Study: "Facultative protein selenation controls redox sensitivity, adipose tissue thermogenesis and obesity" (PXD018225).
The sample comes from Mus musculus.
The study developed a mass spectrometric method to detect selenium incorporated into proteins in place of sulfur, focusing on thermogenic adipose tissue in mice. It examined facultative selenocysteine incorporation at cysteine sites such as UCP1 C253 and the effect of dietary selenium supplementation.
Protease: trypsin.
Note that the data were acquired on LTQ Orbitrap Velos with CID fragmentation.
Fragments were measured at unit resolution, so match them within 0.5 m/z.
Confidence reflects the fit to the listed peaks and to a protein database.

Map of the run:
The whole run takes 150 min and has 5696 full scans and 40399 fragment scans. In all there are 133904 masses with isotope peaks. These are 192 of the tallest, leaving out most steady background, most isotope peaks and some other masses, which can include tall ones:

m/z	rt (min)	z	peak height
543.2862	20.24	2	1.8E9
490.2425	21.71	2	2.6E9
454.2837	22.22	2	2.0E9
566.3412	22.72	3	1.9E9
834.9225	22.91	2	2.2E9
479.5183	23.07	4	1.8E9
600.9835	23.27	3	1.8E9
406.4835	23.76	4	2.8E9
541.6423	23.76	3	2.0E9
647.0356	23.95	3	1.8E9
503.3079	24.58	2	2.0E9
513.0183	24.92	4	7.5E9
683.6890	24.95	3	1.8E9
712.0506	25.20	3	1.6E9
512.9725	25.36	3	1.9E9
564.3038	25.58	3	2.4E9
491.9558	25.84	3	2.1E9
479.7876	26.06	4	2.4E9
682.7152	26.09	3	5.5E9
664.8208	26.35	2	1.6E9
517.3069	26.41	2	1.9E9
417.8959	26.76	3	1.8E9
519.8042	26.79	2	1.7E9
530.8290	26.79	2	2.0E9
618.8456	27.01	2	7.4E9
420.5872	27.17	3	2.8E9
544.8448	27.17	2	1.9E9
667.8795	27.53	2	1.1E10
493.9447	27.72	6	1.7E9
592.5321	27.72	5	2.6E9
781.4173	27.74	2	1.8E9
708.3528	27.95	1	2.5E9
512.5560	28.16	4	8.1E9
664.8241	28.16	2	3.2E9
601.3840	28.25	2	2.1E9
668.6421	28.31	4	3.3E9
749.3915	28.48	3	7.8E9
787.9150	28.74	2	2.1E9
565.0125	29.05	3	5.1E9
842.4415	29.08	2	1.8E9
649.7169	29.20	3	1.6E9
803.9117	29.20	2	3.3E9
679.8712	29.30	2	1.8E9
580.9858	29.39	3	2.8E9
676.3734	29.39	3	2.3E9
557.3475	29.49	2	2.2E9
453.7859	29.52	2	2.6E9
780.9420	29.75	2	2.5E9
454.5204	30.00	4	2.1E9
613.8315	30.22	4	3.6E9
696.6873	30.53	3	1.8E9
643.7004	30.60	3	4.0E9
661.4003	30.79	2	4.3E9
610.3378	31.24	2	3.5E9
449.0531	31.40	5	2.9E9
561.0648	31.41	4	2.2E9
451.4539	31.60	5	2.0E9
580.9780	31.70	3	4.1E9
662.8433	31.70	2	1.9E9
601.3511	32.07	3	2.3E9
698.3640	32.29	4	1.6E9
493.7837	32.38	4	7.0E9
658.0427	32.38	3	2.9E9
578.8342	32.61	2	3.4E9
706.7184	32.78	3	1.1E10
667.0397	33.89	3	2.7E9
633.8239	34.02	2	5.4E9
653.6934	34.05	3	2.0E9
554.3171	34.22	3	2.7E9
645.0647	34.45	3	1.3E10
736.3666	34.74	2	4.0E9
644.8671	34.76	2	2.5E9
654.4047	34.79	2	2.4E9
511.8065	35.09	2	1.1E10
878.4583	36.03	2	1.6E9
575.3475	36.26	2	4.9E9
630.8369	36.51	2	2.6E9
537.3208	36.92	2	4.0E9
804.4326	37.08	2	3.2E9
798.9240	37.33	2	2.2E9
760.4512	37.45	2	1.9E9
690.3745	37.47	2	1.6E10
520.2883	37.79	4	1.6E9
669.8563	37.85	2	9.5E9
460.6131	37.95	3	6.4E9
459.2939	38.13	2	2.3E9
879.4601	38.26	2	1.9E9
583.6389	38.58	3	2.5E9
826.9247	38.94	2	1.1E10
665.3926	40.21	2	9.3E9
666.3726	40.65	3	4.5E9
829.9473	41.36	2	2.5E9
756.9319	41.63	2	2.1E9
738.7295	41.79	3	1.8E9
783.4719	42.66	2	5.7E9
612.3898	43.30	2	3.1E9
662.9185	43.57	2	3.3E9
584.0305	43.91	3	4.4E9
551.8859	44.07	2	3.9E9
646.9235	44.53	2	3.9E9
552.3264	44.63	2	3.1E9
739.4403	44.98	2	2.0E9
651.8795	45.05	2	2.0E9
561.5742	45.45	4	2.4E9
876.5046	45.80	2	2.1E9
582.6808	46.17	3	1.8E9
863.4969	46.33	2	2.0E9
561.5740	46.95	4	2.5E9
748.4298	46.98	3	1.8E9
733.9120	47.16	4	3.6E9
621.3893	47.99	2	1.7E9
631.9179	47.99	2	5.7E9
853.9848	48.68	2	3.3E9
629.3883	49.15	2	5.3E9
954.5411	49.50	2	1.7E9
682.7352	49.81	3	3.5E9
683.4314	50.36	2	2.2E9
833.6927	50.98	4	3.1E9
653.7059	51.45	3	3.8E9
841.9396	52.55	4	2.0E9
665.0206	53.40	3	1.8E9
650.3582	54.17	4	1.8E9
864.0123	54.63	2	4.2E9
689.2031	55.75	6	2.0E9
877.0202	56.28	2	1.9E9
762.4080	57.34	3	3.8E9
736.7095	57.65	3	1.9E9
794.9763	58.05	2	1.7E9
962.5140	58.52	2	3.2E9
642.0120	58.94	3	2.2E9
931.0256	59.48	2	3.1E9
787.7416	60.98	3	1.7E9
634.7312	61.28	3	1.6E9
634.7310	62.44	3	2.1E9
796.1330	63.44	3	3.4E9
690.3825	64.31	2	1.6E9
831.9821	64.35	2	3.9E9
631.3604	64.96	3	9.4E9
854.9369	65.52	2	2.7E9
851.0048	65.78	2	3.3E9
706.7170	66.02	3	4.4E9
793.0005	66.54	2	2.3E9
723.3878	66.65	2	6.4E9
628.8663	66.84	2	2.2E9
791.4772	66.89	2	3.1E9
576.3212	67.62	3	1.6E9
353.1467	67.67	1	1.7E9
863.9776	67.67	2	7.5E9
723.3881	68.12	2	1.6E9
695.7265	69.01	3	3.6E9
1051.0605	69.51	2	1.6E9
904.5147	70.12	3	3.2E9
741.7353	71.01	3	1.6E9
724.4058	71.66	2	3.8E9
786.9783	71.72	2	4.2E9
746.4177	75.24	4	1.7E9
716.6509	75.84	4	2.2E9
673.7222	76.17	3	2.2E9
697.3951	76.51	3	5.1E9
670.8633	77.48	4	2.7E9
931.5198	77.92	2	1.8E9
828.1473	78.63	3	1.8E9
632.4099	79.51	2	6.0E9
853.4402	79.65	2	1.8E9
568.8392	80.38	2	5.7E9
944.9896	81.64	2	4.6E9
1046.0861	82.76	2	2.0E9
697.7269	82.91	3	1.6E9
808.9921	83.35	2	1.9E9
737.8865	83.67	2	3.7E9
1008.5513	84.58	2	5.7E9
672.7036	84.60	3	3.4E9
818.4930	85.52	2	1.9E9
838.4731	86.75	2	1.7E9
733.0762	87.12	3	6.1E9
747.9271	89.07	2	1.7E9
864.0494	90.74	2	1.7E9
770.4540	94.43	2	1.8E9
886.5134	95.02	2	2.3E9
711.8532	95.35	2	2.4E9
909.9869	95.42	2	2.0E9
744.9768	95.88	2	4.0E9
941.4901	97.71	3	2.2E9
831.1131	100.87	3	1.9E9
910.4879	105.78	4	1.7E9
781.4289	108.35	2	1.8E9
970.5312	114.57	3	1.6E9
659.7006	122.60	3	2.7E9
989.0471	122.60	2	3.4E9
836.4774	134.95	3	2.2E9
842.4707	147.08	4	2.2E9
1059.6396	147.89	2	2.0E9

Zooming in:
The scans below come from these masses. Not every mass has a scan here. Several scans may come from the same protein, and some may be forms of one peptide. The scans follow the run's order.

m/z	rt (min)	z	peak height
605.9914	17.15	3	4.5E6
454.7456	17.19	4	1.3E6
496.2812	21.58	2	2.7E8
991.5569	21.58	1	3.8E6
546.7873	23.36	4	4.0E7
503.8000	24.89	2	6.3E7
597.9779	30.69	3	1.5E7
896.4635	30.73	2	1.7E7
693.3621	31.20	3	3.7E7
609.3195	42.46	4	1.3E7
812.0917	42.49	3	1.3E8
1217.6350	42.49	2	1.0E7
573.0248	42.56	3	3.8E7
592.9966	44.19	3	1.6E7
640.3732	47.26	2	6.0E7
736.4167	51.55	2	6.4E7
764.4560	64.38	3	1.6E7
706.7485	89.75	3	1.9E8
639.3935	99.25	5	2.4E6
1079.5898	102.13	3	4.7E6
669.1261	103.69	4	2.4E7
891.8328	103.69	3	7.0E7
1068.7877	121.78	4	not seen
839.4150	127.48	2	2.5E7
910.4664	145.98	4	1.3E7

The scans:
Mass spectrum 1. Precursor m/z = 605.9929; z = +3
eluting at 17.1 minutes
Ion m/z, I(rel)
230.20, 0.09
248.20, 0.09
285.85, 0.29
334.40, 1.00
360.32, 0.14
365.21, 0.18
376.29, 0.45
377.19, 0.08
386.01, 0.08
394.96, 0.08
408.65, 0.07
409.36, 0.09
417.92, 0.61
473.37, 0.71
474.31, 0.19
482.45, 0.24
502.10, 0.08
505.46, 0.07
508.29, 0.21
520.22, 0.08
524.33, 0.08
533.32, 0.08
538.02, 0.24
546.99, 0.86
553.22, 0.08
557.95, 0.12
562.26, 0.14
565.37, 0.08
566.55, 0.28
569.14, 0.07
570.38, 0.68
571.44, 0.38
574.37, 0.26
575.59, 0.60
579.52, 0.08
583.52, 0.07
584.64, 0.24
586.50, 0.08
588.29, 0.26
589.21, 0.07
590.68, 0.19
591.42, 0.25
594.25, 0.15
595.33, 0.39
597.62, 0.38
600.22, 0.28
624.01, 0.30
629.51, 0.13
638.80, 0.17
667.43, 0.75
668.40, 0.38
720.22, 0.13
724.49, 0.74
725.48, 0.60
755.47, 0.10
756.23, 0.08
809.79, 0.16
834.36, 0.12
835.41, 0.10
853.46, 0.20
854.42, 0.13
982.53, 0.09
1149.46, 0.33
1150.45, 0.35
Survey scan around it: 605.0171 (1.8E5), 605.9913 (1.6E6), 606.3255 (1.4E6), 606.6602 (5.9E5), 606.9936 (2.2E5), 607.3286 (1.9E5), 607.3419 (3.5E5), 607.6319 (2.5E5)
Leading candidate: [TMT6plex]-PTYQDEEGPPPK[TMT6plex]
Assignment confidence: confident
Competing matches: none in contention
From: Acyl-CoA desaturase 1 (Scd1, P13516) (or a close relative)
Peak assignments: y4^2+ = 334.40 | b7^2+ = 546.99 | y4 = 667.43 | y5 = 724.49 | y2 = 473.37 | y3 = 570.38 | b8^2+ = 575.59 | y1 = 376.29 | y4 isotope = 668.40 | b8 = 1149.46 | b9^2+ = 624.01 | y3^2+ = 285.85 | parent-18^3+ = 600.22 | b3 = 591.42 | b6^2+ = 482.45 | y6 = 853.46 | y2 isotope = 474.31 | b4^2+ = 360.32 | y6 isotope = 854.42 | b5 = 834.36 | y7 = 982.53 | y1 isotope = 377.19

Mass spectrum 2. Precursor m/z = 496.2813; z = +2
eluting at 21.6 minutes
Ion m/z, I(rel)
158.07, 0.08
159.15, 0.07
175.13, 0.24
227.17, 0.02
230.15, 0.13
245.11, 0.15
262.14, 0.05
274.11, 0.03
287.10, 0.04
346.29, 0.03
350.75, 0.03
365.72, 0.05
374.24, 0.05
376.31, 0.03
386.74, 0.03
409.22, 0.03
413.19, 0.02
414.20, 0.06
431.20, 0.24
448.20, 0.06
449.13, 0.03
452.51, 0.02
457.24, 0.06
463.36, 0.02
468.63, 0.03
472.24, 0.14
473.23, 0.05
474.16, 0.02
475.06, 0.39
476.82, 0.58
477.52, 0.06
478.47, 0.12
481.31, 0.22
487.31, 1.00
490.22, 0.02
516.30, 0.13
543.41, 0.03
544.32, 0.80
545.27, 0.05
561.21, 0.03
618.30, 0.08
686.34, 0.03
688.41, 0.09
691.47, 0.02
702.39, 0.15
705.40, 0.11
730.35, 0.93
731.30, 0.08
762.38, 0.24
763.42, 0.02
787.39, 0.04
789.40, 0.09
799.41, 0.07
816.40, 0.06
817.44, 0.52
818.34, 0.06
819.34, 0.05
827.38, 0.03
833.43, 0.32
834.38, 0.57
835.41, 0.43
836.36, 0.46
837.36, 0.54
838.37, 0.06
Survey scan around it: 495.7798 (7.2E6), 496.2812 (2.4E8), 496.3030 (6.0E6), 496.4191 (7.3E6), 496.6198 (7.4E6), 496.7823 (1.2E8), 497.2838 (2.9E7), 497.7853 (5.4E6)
Leading candidate: [TMT6plex]-GSGLWSR
Assignment confidence: confident
Competing matches: none in contention
From: Macrophage mannose receptor 1 (Mrc1, Q61830)
Peak assignments: parent-18^2+ = 487.31 | b5 = 730.35 | b4 = 544.32 | b6 = 817.44 | y1 = 175.13 | b3 = 431.20 | y2-17 = 245.11 | a5 = 702.39 | a4 = 516.30 | y6 = 705.40 | y6-17 = 688.41 | a6 = 789.40 | y1-17 = 158.07 | y5 = 618.30 | b5 isotope = 731.30 | b6-18 = 799.41 | b6 isotope = 818.34 | y3 = 448.20 | b4 isotope = 545.27 | b2 = 374.24 | y2 = 262.14 | b1 = 287.10 | y4 = 561.21 | a2 = 346.29 | b3-18 = 413.19

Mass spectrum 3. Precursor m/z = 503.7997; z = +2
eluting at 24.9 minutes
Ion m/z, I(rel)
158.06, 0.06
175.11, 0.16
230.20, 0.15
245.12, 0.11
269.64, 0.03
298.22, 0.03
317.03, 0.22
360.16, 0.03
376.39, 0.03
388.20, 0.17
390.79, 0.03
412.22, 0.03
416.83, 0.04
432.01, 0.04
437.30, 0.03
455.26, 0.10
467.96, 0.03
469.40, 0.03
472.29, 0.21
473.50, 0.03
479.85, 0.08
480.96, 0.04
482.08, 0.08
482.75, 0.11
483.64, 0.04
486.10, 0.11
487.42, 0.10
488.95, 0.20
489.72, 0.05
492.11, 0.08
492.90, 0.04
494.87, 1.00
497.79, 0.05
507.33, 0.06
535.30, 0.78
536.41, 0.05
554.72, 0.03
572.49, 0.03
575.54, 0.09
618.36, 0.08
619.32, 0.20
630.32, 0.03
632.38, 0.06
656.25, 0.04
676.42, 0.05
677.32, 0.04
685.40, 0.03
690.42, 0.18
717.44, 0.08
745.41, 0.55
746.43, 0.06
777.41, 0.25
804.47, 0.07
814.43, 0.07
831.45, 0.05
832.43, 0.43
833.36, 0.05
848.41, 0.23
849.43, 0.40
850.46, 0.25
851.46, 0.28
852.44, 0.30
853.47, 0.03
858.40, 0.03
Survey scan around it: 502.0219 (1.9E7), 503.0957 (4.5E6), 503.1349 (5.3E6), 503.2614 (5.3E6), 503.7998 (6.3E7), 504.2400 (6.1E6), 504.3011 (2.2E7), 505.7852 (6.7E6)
Leading candidate: [TMT6plex]-SAFPLSR
Assignment confidence: confident
Competing matches: none in contention
From: NF-kappa-B inhibitor-interacting Ras-like protein 2 (Nkiras2, Q9CR56)
Peak assignments: parent-18^2+ = 494.87 | b3 = 535.30 | b5 = 745.41 | b6 = 832.43 | b1 = 317.03 | y4 = 472.29 | y5 = 619.32 | y6 = 690.42 | b2 = 388.20 | y1 = 175.11 | y2-17 = 245.12 | y4-17 = 455.26 | a5 = 717.44 | b6-18 = 814.43 | a6 = 804.47 | b5 isotope = 746.43 | a3 = 507.33 | y1-17 = 158.06 | b4 = 632.38 | b3 isotope = 536.41 | b6 isotope = 833.36 | a2 = 360.16

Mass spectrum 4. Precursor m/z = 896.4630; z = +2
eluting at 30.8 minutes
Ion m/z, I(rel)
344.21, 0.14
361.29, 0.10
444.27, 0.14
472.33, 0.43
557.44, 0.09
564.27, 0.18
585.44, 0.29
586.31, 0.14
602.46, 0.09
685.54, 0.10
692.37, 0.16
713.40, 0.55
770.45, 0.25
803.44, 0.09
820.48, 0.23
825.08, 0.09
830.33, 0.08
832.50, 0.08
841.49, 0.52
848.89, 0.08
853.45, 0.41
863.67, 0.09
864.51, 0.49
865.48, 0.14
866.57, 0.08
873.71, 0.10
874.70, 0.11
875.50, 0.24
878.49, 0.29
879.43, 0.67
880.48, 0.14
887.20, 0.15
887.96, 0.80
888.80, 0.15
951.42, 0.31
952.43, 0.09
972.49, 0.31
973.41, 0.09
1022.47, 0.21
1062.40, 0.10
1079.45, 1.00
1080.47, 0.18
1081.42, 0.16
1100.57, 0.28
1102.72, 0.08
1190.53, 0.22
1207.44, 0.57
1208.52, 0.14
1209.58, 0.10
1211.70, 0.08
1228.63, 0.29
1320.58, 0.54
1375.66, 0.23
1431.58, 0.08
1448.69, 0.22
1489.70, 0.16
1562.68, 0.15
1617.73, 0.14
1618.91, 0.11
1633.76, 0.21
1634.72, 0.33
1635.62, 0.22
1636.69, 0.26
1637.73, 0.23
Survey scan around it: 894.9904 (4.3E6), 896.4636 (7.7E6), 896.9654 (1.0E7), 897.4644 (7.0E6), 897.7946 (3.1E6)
Leading candidate: [TMT6plex]-NQLQGAMQQFNQR
Assignment confidence: confident
Competing matches: none in contention
From: NEDD4-like E3 ubiquitin-protein ligase WWP1 (Wwp1, Q8BZZ3)
Peak assignments: y9 = 1079.45 | y10 = 1207.44 | b4 = 713.40 | y11 = 1320.58 | b6 = 841.49 | b2 = 472.33 | y7 = 951.42 | b7 = 972.49 | b3 = 585.44 | b9 = 1228.63 | b8 = 1100.57 | b5 = 770.45 | b10 = 1375.66 | y6 = 820.48 | y12 = 1448.69 | y10-17 = 1190.53 | y8 = 1022.47 | y4 = 564.27 | y9 isotope = 1080.47 | y5 = 692.37 | b11 = 1489.70 | b3 isotope = 586.31 | b12 = 1617.73 | b1 = 344.21 | y10 isotope = 1208.52 | a2 = 444.27 | b12 isotope = 1618.91 | y7 isotope = 952.43 | a3 = 557.44 | b7 isotope = 973.41 | y12-17 = 1431.58 | b9-17 = 1211.70

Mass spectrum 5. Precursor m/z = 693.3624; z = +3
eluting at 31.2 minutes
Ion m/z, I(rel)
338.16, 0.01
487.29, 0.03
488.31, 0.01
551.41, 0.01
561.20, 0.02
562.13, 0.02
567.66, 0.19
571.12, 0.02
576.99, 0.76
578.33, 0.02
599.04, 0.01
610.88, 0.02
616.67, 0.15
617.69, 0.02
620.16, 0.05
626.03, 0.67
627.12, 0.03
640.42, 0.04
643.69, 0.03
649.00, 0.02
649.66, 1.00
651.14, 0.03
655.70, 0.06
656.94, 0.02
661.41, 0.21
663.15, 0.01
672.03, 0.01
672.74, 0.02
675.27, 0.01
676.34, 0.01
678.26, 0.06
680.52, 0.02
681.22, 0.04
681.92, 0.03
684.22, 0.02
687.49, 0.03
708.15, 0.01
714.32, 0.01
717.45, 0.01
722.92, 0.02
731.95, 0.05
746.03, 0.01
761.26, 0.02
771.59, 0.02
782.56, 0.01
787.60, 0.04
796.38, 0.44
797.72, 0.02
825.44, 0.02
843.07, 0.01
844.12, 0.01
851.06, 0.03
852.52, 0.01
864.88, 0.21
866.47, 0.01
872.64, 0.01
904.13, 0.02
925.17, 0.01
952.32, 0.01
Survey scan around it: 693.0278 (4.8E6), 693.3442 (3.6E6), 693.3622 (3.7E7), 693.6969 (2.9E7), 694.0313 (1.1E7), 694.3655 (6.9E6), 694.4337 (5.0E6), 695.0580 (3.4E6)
Leading candidate: [TMT6plex]-K[TMT6plex]QEEQMETEHFAL
Assignment confidence: confident
Competing matches: none in contention
From: PC4 and SFRS1-interacting protein (Psip1, A2BI12)
Peak assignments: b12^3+ = 649.66 | b10^3+ = 576.99 | b11^3+ = 626.03 | b9^2+ = 796.38 | b10^2+ = 864.88 | b6^2+ = 616.67 | b8^2+ = 731.95 | y4 = 487.29

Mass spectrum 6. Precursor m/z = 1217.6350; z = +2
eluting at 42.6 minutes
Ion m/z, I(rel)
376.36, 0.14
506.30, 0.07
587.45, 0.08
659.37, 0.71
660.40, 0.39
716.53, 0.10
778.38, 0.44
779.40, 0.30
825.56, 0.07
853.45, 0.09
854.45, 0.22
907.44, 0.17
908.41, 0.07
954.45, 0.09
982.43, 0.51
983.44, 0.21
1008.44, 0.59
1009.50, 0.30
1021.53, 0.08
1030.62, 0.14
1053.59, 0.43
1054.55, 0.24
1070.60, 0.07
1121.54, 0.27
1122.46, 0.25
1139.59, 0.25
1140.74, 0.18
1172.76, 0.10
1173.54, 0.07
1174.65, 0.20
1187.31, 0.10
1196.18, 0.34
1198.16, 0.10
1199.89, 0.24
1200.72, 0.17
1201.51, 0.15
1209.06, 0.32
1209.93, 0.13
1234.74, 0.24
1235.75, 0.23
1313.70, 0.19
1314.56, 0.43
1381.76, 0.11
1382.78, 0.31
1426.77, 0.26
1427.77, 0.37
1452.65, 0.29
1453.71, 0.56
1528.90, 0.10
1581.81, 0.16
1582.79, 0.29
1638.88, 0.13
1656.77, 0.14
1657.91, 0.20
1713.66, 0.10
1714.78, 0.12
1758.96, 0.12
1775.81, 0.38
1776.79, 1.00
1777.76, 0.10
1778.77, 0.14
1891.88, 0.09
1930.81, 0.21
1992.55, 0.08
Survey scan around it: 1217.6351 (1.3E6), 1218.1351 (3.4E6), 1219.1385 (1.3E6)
Leading candidate: [TMT6plex]-VGGTDGHEAFLLTEGSEEK[TMT6plex]
Assignment confidence: confident
Competing matches: none in contention
From: Mitofusin-2 (Mfn2, Q80U63)
Peak assignments: b5 = 659.37 | y7 = 1008.44 | b8 = 982.43 | y5 = 778.38 | y18^2+ or b9 = 1053.59 | b5 isotope = 660.40 | y14 = 1775.81 | parent-18^2+ = 1209.06 | y7 isotope = 1009.50 | y11 = 1452.65 | y8 = 1121.54 | b12 = 1426.77 | y9 = 1234.74 | y9 isotope = 1235.75 | b8 isotope = 983.44 | b11 = 1313.70 | y6 = 907.44 | y12 = 1581.81 | b14 = 1656.77 | y1 = 376.36 | b14-18 = 1638.88 | y10 = 1381.76 | b6 = 716.53 | b7 = 853.45 | a8 = 954.45 | y6 isotope = 908.41 | a7 = 825.56

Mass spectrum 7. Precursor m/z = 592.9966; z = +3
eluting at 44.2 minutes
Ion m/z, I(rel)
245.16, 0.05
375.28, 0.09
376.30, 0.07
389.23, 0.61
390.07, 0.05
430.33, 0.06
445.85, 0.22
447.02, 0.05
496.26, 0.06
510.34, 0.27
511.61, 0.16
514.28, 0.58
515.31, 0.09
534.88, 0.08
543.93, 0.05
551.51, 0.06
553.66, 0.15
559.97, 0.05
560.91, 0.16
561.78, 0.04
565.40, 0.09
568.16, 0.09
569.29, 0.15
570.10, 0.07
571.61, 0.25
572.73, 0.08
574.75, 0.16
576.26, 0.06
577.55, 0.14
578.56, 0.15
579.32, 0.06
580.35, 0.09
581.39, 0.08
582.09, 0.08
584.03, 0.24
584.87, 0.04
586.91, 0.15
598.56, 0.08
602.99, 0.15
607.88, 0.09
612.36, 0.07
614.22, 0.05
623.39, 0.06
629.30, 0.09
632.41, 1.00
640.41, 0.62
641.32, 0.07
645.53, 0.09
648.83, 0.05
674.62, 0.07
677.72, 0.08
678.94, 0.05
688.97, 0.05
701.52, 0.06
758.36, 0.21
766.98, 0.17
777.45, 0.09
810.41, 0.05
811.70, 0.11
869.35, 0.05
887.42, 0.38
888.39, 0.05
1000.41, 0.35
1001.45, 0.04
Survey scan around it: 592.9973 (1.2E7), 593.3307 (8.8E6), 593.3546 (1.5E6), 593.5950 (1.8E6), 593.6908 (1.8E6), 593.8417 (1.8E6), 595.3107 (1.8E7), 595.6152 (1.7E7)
Leading candidate: [TMT6plex]-TVPLHLEEDIRPE
Assignment confidence: confident
Competing matches: none in contention
From: Acyl-CoA desaturase 1 (Scd1, P13516)
Peak assignments: b9^2+ = 632.41 | b4 = 640.41 | b5^2+ = 389.23 | y4 = 514.28 | y7 = 887.42 | y8 = 1000.41 | b7^2+ = 510.34 | b6^2+ = 445.85 | y6 = 758.36 | b11^2+ = 766.98 | b8^2+ = 574.75 | y9^2+ = 569.29 | y4 isotope = 515.31 | b5 = 777.45 | y5 = 629.30 | b4 isotope = 641.32 | b2 = 430.33 | y4-18 = 496.26 | b10^2+ = 688.97 | y7-18 = 869.35 | y7 isotope = 888.39 | y2 = 245.16 | y8 isotope = 1001.45

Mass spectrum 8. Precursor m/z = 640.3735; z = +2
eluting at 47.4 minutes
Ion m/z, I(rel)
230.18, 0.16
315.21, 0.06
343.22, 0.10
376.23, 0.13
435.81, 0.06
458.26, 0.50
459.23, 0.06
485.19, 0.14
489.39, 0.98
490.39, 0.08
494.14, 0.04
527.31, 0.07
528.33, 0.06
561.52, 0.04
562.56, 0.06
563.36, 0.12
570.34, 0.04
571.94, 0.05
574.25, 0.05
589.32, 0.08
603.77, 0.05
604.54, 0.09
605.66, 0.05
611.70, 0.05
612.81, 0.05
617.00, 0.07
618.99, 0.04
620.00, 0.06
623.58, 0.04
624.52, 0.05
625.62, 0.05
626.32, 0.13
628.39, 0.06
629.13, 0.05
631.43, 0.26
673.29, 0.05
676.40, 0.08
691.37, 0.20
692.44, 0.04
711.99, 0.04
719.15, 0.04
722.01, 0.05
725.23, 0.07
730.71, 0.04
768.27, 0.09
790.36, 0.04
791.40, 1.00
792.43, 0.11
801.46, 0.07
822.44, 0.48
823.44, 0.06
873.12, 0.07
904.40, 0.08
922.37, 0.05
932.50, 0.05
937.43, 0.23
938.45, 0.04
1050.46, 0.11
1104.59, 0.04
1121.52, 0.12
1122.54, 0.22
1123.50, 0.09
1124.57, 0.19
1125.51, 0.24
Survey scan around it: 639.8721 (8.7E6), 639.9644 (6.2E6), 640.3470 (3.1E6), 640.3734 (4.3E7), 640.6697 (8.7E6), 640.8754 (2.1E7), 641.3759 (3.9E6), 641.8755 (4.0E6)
Leading candidate: [TMT6plex]-LDMSDLK[TMT6plex]
Assignment confidence: confident
Competing matches: none in contention
From: Acyl-CoA desaturase 1 (Scd1, P13516) (or a close relative)
Peak assignments: b5 = 791.40 | y2 = 489.39 | b2 = 458.26 | y5 = 822.44 | parent-18^2+ = 631.43 | y6 = 937.43 | y4 = 691.37 | y1 = 376.23 | b5 isotope = 792.43 | b1 = 343.22 | y3 = 604.54 | y2 isotope = 490.39 | b4 = 676.40 | b6 = 904.40 | b3 = 589.32 | y5 isotope = 823.44 | b2 isotope = 459.23 | a1 = 315.21 | y4-18 = 673.29 | y6 isotope = 938.45 | y4 isotope = 692.44

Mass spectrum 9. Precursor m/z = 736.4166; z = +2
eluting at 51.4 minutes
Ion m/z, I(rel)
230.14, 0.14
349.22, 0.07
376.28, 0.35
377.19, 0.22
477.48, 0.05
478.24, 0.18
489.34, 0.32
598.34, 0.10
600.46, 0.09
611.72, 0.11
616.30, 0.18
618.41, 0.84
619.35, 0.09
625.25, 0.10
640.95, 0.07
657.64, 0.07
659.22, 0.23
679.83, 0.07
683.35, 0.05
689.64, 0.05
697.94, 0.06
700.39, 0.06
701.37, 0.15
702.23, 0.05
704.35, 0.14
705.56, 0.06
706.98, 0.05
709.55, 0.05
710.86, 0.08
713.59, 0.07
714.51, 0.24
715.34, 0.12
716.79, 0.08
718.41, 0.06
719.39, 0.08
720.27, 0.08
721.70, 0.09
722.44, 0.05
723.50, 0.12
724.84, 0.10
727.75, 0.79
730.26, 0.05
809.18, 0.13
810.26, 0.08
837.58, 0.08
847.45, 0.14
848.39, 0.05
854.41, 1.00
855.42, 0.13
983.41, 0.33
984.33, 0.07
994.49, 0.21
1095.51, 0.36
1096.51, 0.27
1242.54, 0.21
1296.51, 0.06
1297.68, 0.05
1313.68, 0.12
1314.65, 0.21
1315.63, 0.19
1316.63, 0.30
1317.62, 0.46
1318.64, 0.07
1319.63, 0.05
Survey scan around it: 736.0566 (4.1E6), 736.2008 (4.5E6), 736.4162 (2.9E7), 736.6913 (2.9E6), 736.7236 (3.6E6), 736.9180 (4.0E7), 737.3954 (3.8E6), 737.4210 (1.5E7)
Leading candidate: [TMT6plex]-FTFNDEIK[TMT6plex]
Assignment confidence: confident
Competing matches: none in contention
From: Mixed lineage kinase domain-like protein (Mlkl, Q9D2Y4)
Peak assignments: b5 = 854.41 | y3 = 618.41 | parent-18^2+ = 727.75 | y7 = 1095.51 | y1 = 376.28 | b6 = 983.41 | y2 = 489.34 | b1 = 377.19 | y6 = 994.49 | b2 = 478.24 | y5 = 847.45 | b5 isotope = 855.42 | b3 = 625.25 | y3 isotope = 619.35 | b6 isotope = 984.33 | a1 = 349.22 | b4-17 = 722.44 | y5 isotope = 848.39

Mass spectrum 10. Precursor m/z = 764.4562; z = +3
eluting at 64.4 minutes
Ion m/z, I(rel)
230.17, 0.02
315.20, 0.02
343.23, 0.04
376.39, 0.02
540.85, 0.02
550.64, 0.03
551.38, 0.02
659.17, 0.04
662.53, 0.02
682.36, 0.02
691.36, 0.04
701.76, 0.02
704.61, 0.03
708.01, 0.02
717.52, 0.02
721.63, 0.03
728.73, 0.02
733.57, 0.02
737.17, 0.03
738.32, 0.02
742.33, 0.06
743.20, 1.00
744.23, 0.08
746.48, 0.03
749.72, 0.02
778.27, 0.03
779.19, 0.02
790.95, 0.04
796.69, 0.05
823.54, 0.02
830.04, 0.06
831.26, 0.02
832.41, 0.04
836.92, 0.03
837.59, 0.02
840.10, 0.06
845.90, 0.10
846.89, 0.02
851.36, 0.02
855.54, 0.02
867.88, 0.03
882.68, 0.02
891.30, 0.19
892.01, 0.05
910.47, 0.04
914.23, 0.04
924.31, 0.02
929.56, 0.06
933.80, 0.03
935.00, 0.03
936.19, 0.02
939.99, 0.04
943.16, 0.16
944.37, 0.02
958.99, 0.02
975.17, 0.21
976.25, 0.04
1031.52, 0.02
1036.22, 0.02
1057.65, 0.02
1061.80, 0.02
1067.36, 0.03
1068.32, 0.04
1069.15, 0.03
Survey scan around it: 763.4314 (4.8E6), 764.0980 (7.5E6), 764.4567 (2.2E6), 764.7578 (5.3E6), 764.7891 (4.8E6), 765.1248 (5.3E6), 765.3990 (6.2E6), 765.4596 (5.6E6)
Leading candidate: [TMT6plex]-LPAAGVGDM[Oxidation]VMATVK[TMT6plex]K[TMT6plex]
Assignment confidence: leaning
Competing matches: [TMT6plex]-LPAAGVGDMVM[Oxidation]ATVK[TMT6plex]K[TMT6plex] (doubtful)
Positional isomers that this scan does not fully resolve.
From: Large ribosomal subunit protein uL14 (Rpl23, P62830)
Peak assignments for the leading candidate: y15^2+ = 975.17 | y13^2+ = 891.30 | b8 = 910.47 | b1 = 343.23 | y8^2+ = 691.36 | y4 = 933.80 | y2 = 733.57

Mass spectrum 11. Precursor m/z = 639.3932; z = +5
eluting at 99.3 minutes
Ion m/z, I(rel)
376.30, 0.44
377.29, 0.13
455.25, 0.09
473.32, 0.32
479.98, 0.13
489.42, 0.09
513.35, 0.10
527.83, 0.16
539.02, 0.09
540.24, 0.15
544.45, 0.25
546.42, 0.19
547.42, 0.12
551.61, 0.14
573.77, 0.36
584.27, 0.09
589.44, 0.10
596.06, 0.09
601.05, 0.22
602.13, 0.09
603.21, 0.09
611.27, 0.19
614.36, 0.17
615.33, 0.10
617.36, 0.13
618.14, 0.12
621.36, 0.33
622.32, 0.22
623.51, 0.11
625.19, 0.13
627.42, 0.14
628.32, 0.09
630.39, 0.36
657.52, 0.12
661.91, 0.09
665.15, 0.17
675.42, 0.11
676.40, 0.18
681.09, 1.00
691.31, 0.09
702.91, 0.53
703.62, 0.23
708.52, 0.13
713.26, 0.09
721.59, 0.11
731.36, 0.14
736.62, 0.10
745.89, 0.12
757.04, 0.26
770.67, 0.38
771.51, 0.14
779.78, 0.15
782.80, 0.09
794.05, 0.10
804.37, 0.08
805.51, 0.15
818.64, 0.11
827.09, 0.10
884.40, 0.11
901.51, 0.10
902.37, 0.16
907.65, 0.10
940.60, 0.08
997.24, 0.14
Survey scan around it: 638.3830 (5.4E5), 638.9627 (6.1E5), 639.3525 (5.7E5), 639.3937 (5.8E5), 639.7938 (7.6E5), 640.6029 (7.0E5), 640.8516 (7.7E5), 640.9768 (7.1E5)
Leading candidate: [TMT6plex]-LLGELESDPK[TMT6plex]PLEIIEQK[TMT6plex]PK[TMT6plex]
Assignment confidence: confident
Competing matches: none in contention
From: Protein ELYS (Ahctf1, Q8CJF7)
Peak assignments: y1 = 376.30 | y14^3+ or b10^2+ = 770.67 | y2 = 473.32 | y1 isotope = 377.29 | b6 = 884.40 | b3 = 513.35 | y10^2+ = 827.09 | b13^2+ or y4-18 = 940.60

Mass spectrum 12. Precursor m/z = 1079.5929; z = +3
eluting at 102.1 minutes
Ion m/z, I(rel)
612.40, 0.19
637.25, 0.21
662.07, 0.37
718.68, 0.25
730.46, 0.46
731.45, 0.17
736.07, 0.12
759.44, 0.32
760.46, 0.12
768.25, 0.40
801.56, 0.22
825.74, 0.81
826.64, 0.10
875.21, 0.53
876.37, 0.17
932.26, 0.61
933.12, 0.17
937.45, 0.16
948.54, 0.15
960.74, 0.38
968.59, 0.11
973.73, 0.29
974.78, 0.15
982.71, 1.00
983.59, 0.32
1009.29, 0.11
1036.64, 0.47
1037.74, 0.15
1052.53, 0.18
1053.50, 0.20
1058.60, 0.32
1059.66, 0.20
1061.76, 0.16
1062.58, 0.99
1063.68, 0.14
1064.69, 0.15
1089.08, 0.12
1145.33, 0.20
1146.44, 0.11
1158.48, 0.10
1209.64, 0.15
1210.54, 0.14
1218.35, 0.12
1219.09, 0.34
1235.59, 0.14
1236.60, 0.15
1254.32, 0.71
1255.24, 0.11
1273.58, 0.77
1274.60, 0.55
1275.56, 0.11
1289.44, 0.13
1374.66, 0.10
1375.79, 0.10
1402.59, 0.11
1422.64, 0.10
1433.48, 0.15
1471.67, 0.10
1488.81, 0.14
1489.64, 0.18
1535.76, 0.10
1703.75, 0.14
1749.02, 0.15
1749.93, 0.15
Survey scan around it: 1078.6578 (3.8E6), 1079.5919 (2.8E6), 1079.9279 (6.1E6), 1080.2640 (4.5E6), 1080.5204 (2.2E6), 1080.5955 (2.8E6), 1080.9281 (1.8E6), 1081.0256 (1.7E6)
Leading candidate: [TMT6plex]-K[TMT6plex]NFEVMDLVDVNTPDLM[Oxidation]APVSAK[TMT6plex]
Assignment confidence: confident
Competing matches: none in contention
From: Thioredoxin-interacting protein (Txnip, Q8BG60)
Peak assignments: b13^2+ = 982.71 | b10^2+ = 825.74 | y10 = 1273.58 | b18^2+ = 1254.32 | b12^2+ = 932.26 | y10 isotope = 1274.60 | b11^2+ = 875.21 | y5 = 730.46 | b9^2+ = 768.25 | b7^2+ = 662.07 | b17^2+ = 1219.09 | b5-18 = 1058.60 | b13-18^2+ = 973.73 | b8^2+ = 718.68 | y6 = 801.56 | b16^2+ = 1145.33 | y5 isotope = 731.45 | y8 = 1061.76 | y7 = 948.54 | b11 isotope = 1749.93 | b11 = 1749.02 | b17-18^2+ = 1209.64 | y12 = 1488.81 | y12-18^2+ = 736.07 | y11 = 1374.66 | y11 isotope = 1375.79

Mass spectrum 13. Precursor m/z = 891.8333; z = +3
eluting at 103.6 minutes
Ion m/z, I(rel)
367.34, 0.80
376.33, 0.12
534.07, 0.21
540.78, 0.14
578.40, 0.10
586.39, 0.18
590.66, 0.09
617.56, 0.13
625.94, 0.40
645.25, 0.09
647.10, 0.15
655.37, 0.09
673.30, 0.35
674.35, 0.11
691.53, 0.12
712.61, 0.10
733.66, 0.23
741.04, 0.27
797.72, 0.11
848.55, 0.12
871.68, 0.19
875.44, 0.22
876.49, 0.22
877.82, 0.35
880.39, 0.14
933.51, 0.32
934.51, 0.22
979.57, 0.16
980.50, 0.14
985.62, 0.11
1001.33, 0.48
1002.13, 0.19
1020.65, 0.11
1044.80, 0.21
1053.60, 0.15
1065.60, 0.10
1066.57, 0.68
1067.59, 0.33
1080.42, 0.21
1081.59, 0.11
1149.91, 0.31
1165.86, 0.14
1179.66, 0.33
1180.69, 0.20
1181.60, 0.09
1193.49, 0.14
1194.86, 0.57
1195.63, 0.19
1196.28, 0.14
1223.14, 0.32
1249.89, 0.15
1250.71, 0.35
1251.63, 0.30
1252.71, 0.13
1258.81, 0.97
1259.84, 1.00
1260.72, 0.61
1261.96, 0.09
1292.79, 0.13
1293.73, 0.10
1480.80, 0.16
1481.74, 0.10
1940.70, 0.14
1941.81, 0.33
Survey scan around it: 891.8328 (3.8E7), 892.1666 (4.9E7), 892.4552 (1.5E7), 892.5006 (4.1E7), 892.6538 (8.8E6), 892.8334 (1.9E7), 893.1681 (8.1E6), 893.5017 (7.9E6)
Leading candidate: [TMT6plex]-NGGQSPYFIGMLISMDK[TMT6plex]K[TMT6plex]
Assignment confidence: confident
Competing matches: none in contention
From: Macrophage mannose receptor 1 (Mrc1, Q61830)
Peak assignments: y2^2+ = 367.34 | y5 = 1066.57 | y13^2+ = 1001.33 | b10^2+ = 625.94 | b10 = 1250.71 | b5 = 673.30 | y6 = 1179.66 | y5 isotope = 1067.59 | b7 = 933.51 | b17^2+ = 1149.91 | b10 isotope = 1251.63 | y9^2+ = 741.04 | y2 or y15-18^3+ = 733.66 | b7 isotope = 934.51 | y14^2+ = 1044.80 | b8 = 1080.42 | y5^2+ = 534.07 | y6 isotope = 1180.69 | b4 = 586.39 | y4 = 979.57 | y9 = 1480.80 | y7^2+ = 647.10 | b8^2+ = 540.78 | b9 = 1193.49 | y17^2+ = 1165.86 | y7 = 1292.79 | b11^2+ = 691.53 | y3 = 848.55 | y1 = 376.33 | y10^2+ = 797.72 | b5 isotope = 674.35 | b8 isotope = 1081.59 | y8^2+ = 712.61 | y9 isotope = 1481.74 | y7 isotope = 1293.73 | a5 = 645.25 | b5-18 = 655.37 | y6^2+ = 590.66

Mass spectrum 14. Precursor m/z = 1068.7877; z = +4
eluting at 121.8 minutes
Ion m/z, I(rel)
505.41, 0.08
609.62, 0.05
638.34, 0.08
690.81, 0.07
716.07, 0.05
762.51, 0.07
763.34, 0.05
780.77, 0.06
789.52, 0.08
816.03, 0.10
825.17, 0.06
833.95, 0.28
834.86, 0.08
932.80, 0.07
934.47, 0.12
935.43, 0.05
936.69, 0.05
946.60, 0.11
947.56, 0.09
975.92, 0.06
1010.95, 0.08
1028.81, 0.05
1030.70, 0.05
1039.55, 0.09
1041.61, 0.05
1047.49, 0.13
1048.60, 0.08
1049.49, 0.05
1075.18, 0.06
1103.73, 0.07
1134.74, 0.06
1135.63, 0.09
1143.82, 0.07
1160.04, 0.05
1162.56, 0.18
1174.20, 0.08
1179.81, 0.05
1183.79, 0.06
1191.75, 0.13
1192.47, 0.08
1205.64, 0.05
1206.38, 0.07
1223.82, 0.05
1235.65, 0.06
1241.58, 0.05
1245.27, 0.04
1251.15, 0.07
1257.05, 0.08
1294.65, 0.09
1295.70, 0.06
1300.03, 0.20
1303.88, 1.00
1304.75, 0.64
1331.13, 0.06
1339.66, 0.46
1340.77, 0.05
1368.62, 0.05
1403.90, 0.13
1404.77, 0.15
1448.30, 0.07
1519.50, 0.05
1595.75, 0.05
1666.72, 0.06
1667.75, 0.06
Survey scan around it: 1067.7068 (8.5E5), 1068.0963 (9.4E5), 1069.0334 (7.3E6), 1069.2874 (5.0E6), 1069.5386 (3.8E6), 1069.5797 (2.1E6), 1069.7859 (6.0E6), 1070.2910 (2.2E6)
Leading candidate: [TMT6plex]-SITNSTLTSTGSSEAPVSFDGLPLEEEVMEGDGSLEK[TMT6plex]
Assignment confidence: fairly confident
Competing matches: none in contention
From: Protein Aster-B (Gramd1b, Q80TI0)
Peak assignments: y22^2+ = 1303.88 | b15^2+ = 833.95 | y11-18 = 1404.77 | y24^2+ = 1403.90 | b8 = 1047.49 | b22^2+ = 1191.75 | y7 = 934.47 | b7 = 946.60 | y22-18^2+ = 1294.65 | y2 = 505.41 | b8 isotope = 1048.60 | y5 = 762.51 | b15 = 1666.72 | b10 = 1235.65 | b15 isotope = 1667.75 | b9 = 1134.74 | b8-17 = 1030.70 | y27^2+ = 1519.50 | y5 isotope = 763.34 | y7 isotope = 935.43 | y20^2+ = 1205.64 | b14 = 1595.75

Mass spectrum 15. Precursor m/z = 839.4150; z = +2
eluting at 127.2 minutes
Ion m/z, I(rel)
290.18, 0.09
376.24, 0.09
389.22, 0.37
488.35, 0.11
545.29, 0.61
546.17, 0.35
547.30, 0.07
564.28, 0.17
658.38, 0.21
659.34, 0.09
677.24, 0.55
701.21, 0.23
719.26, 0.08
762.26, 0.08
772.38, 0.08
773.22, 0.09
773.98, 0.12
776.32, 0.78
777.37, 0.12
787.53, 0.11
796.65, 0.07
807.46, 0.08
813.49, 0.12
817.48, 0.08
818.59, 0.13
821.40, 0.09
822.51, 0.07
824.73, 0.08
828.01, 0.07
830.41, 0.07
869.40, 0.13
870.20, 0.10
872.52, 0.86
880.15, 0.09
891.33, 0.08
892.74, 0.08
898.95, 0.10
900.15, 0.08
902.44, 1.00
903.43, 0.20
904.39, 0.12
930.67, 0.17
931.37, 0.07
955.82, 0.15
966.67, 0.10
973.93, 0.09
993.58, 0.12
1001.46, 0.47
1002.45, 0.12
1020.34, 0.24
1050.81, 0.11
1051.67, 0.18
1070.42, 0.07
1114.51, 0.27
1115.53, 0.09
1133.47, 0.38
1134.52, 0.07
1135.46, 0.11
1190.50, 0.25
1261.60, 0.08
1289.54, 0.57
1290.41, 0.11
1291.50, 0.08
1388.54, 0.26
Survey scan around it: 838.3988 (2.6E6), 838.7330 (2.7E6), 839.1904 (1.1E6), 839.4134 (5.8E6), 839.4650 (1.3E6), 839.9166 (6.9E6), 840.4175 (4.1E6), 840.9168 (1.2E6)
Leading candidate: C[Nethylmaleimide]TSFLVDELGVVDR
Assignment confidence: confident
Competing matches: none in contention
From: Mitofusin-2 (Mfn2, Q80U63)
Peak assignments: y8 = 902.44 | b6 = 776.32 | y5 = 545.29 | b11 = 1289.54 | b5 = 677.24 | y9 = 1001.46 | b9 = 1133.47 | y3 = 389.22 | y10 = 1114.51 | b12 = 1388.54 | b10 = 1190.50 | b8 = 1020.34 | y6 = 658.38 | y8 isotope = 903.43 | b4 = 564.28 | b6 isotope = 777.37 | y9 isotope = 1002.45 | y4 = 488.35 | b11 isotope = 1290.41 | y7 = 787.53 | y10 isotope = 1115.53 | y2 = 290.18 | y11 = 1261.60 | b7 = 891.33 | b9 isotope = 1134.52 | parent-18^2+ = 830.41

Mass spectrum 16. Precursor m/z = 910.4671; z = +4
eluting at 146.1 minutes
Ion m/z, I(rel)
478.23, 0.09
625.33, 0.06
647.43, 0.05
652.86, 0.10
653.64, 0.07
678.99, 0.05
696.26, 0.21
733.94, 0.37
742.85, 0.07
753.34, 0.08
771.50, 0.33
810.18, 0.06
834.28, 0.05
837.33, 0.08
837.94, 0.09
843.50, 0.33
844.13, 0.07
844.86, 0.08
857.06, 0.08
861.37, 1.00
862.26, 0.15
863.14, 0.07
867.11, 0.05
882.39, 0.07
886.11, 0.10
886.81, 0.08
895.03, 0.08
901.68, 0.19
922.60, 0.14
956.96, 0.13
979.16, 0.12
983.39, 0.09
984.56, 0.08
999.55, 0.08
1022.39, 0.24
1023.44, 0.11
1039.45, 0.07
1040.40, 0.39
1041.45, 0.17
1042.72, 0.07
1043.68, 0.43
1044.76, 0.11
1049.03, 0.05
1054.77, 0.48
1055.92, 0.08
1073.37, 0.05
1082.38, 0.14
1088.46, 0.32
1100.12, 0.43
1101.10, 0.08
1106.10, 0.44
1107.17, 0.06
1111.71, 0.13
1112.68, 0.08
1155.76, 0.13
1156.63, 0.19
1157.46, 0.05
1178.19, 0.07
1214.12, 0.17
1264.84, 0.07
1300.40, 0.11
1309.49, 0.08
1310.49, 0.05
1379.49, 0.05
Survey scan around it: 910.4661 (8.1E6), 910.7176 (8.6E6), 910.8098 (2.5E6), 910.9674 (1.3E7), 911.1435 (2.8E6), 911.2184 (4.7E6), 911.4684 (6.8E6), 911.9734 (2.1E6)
Leading candidate: [TMT6plex]-K[TMT6plex]QVEVDAQQC[Nethylmaleimide]MLEILDTAGTEQFTAMR
Assignment confidence: confident
Competing matches: none in contention
From: Ras-related protein Rap-1b (Rap1b, Q99JI6)
Peak assignments: b13^2+ = 1043.68 | b14^2+ = 1100.12 | y9 = 1040.40 | y9-18 = 1022.39 | b15^2+ = 1156.63 | b16^2+ = 1214.12 | y9 isotope = 1041.45 | b11^2+ = 922.60 | y10 = 1111.71 | b12^2+ = 979.16 | b18^2+ = 1300.40 | y9-18 isotope = 1023.44 | y4 = 478.23 | y8 = 983.39 | y10 isotope = 1112.68 | y12-18 = 1309.49 | y6 = 753.34 | b10^2+ = 857.06 | b5 = 1042.72 | b17^2+ = 1264.84 | y7 = 882.39 | y5 = 625.33 | b8^2+ = 678.99 | b20^2+ = 1379.49

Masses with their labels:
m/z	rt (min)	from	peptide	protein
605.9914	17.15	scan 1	[TMT6plex]-PTYQDEEGPPPK[TMT6plex]	Scd1 (or a close relative)
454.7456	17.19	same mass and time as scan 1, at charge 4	[TMT6plex]-PTYQDEEGPPPK[TMT6plex]	Scd1 (or a close relative)
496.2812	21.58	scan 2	[TMT6plex]-GSGLWSR	Mrc1
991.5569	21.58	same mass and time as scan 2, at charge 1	[TMT6plex]-GSGLWSR	Mrc1
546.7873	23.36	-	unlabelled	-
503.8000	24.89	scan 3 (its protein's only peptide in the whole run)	[TMT6plex]-SAFPLSR	Nkiras2 (rests on one peptide)
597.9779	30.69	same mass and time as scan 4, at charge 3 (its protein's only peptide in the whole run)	[TMT6plex]-NQLQGAMQQFNQR	Wwp1 (rests on one peptide)
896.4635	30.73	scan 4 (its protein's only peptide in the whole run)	[TMT6plex]-NQLQGAMQQFNQR	Wwp1 (rests on one peptide)
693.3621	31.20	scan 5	[TMT6plex]-K[TMT6plex]QEEQMETEHFAL	Psip1
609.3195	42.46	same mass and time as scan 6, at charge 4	[TMT6plex]-VGGTDGHEAFLLTEGSEEK[TMT6plex]	Mfn2
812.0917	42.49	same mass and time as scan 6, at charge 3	[TMT6plex]-VGGTDGHEAFLLTEGSEEK[TMT6plex]	Mfn2
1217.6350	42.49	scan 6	[TMT6plex]-VGGTDGHEAFLLTEGSEEK[TMT6plex]	Mfn2
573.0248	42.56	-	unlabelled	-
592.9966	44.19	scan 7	[TMT6plex]-TVPLHLEEDIRPE	Scd1
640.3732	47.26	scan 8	[TMT6plex]-LDMSDLK[TMT6plex]	Scd1 (or a close relative)
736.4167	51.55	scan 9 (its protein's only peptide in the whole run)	[TMT6plex]-FTFNDEIK[TMT6plex]	Mlkl (rests on one peptide)
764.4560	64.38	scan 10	[TMT6plex]-LPAAGVGDM[Oxidation]VMATVK[TMT6plex]K[TMT6plex] (site uncertain)	Rpl23
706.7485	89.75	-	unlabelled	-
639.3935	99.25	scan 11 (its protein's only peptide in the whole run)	[TMT6plex]-LLGELESDPK[TMT6plex]PLEIIEQK[TMT6plex]PK[TMT6plex]	Ahctf1 (rests on one peptide)
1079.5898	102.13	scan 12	[TMT6plex]-K[TMT6plex]NFEVMDLVDVNTPDLM[Oxidation]APVSAK[TMT6plex]	Txnip
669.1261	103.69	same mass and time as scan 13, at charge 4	[TMT6plex]-NGGQSPYFIGMLISMDK[TMT6plex]K[TMT6plex]	Mrc1
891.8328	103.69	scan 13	[TMT6plex]-NGGQSPYFIGMLISMDK[TMT6plex]K[TMT6plex]	Mrc1
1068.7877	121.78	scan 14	[TMT6plex]-SITNSTLTSTGSSEAPVSFDGLPLEEEVMEGDGSLEK[TMT6plex]	Gramd1b
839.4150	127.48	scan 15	C[Nethylmaleimide]TSFLVDELGVVDR	Mfn2
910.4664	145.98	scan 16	[TMT6plex]-K[TMT6plex]QVEVDAQQC[Nethylmaleimide]MLEILDTAGTEQFTAMR	Rap1b

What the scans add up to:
- Scans 1, 7 and 8: 3 peptides of Acyl-CoA desaturase 1 (Scd1, P13516). These scans cover residues 33-45, 53-64 and 196-202 of its 355 residues. 2 of the peptides could also come from a close relative.
- Scans 2 and 13: 2 peptides of Macrophage mannose receptor 1 (Mrc1, Q61830). These scans cover residues 132-138 and 854-871 of its 1456 residues.
- Scans 6 and 15: 2 peptides of Mitofusin-2 (Mfn2, Q80U63). These scans cover residues 136-154 and 281-294 of its 757 residues.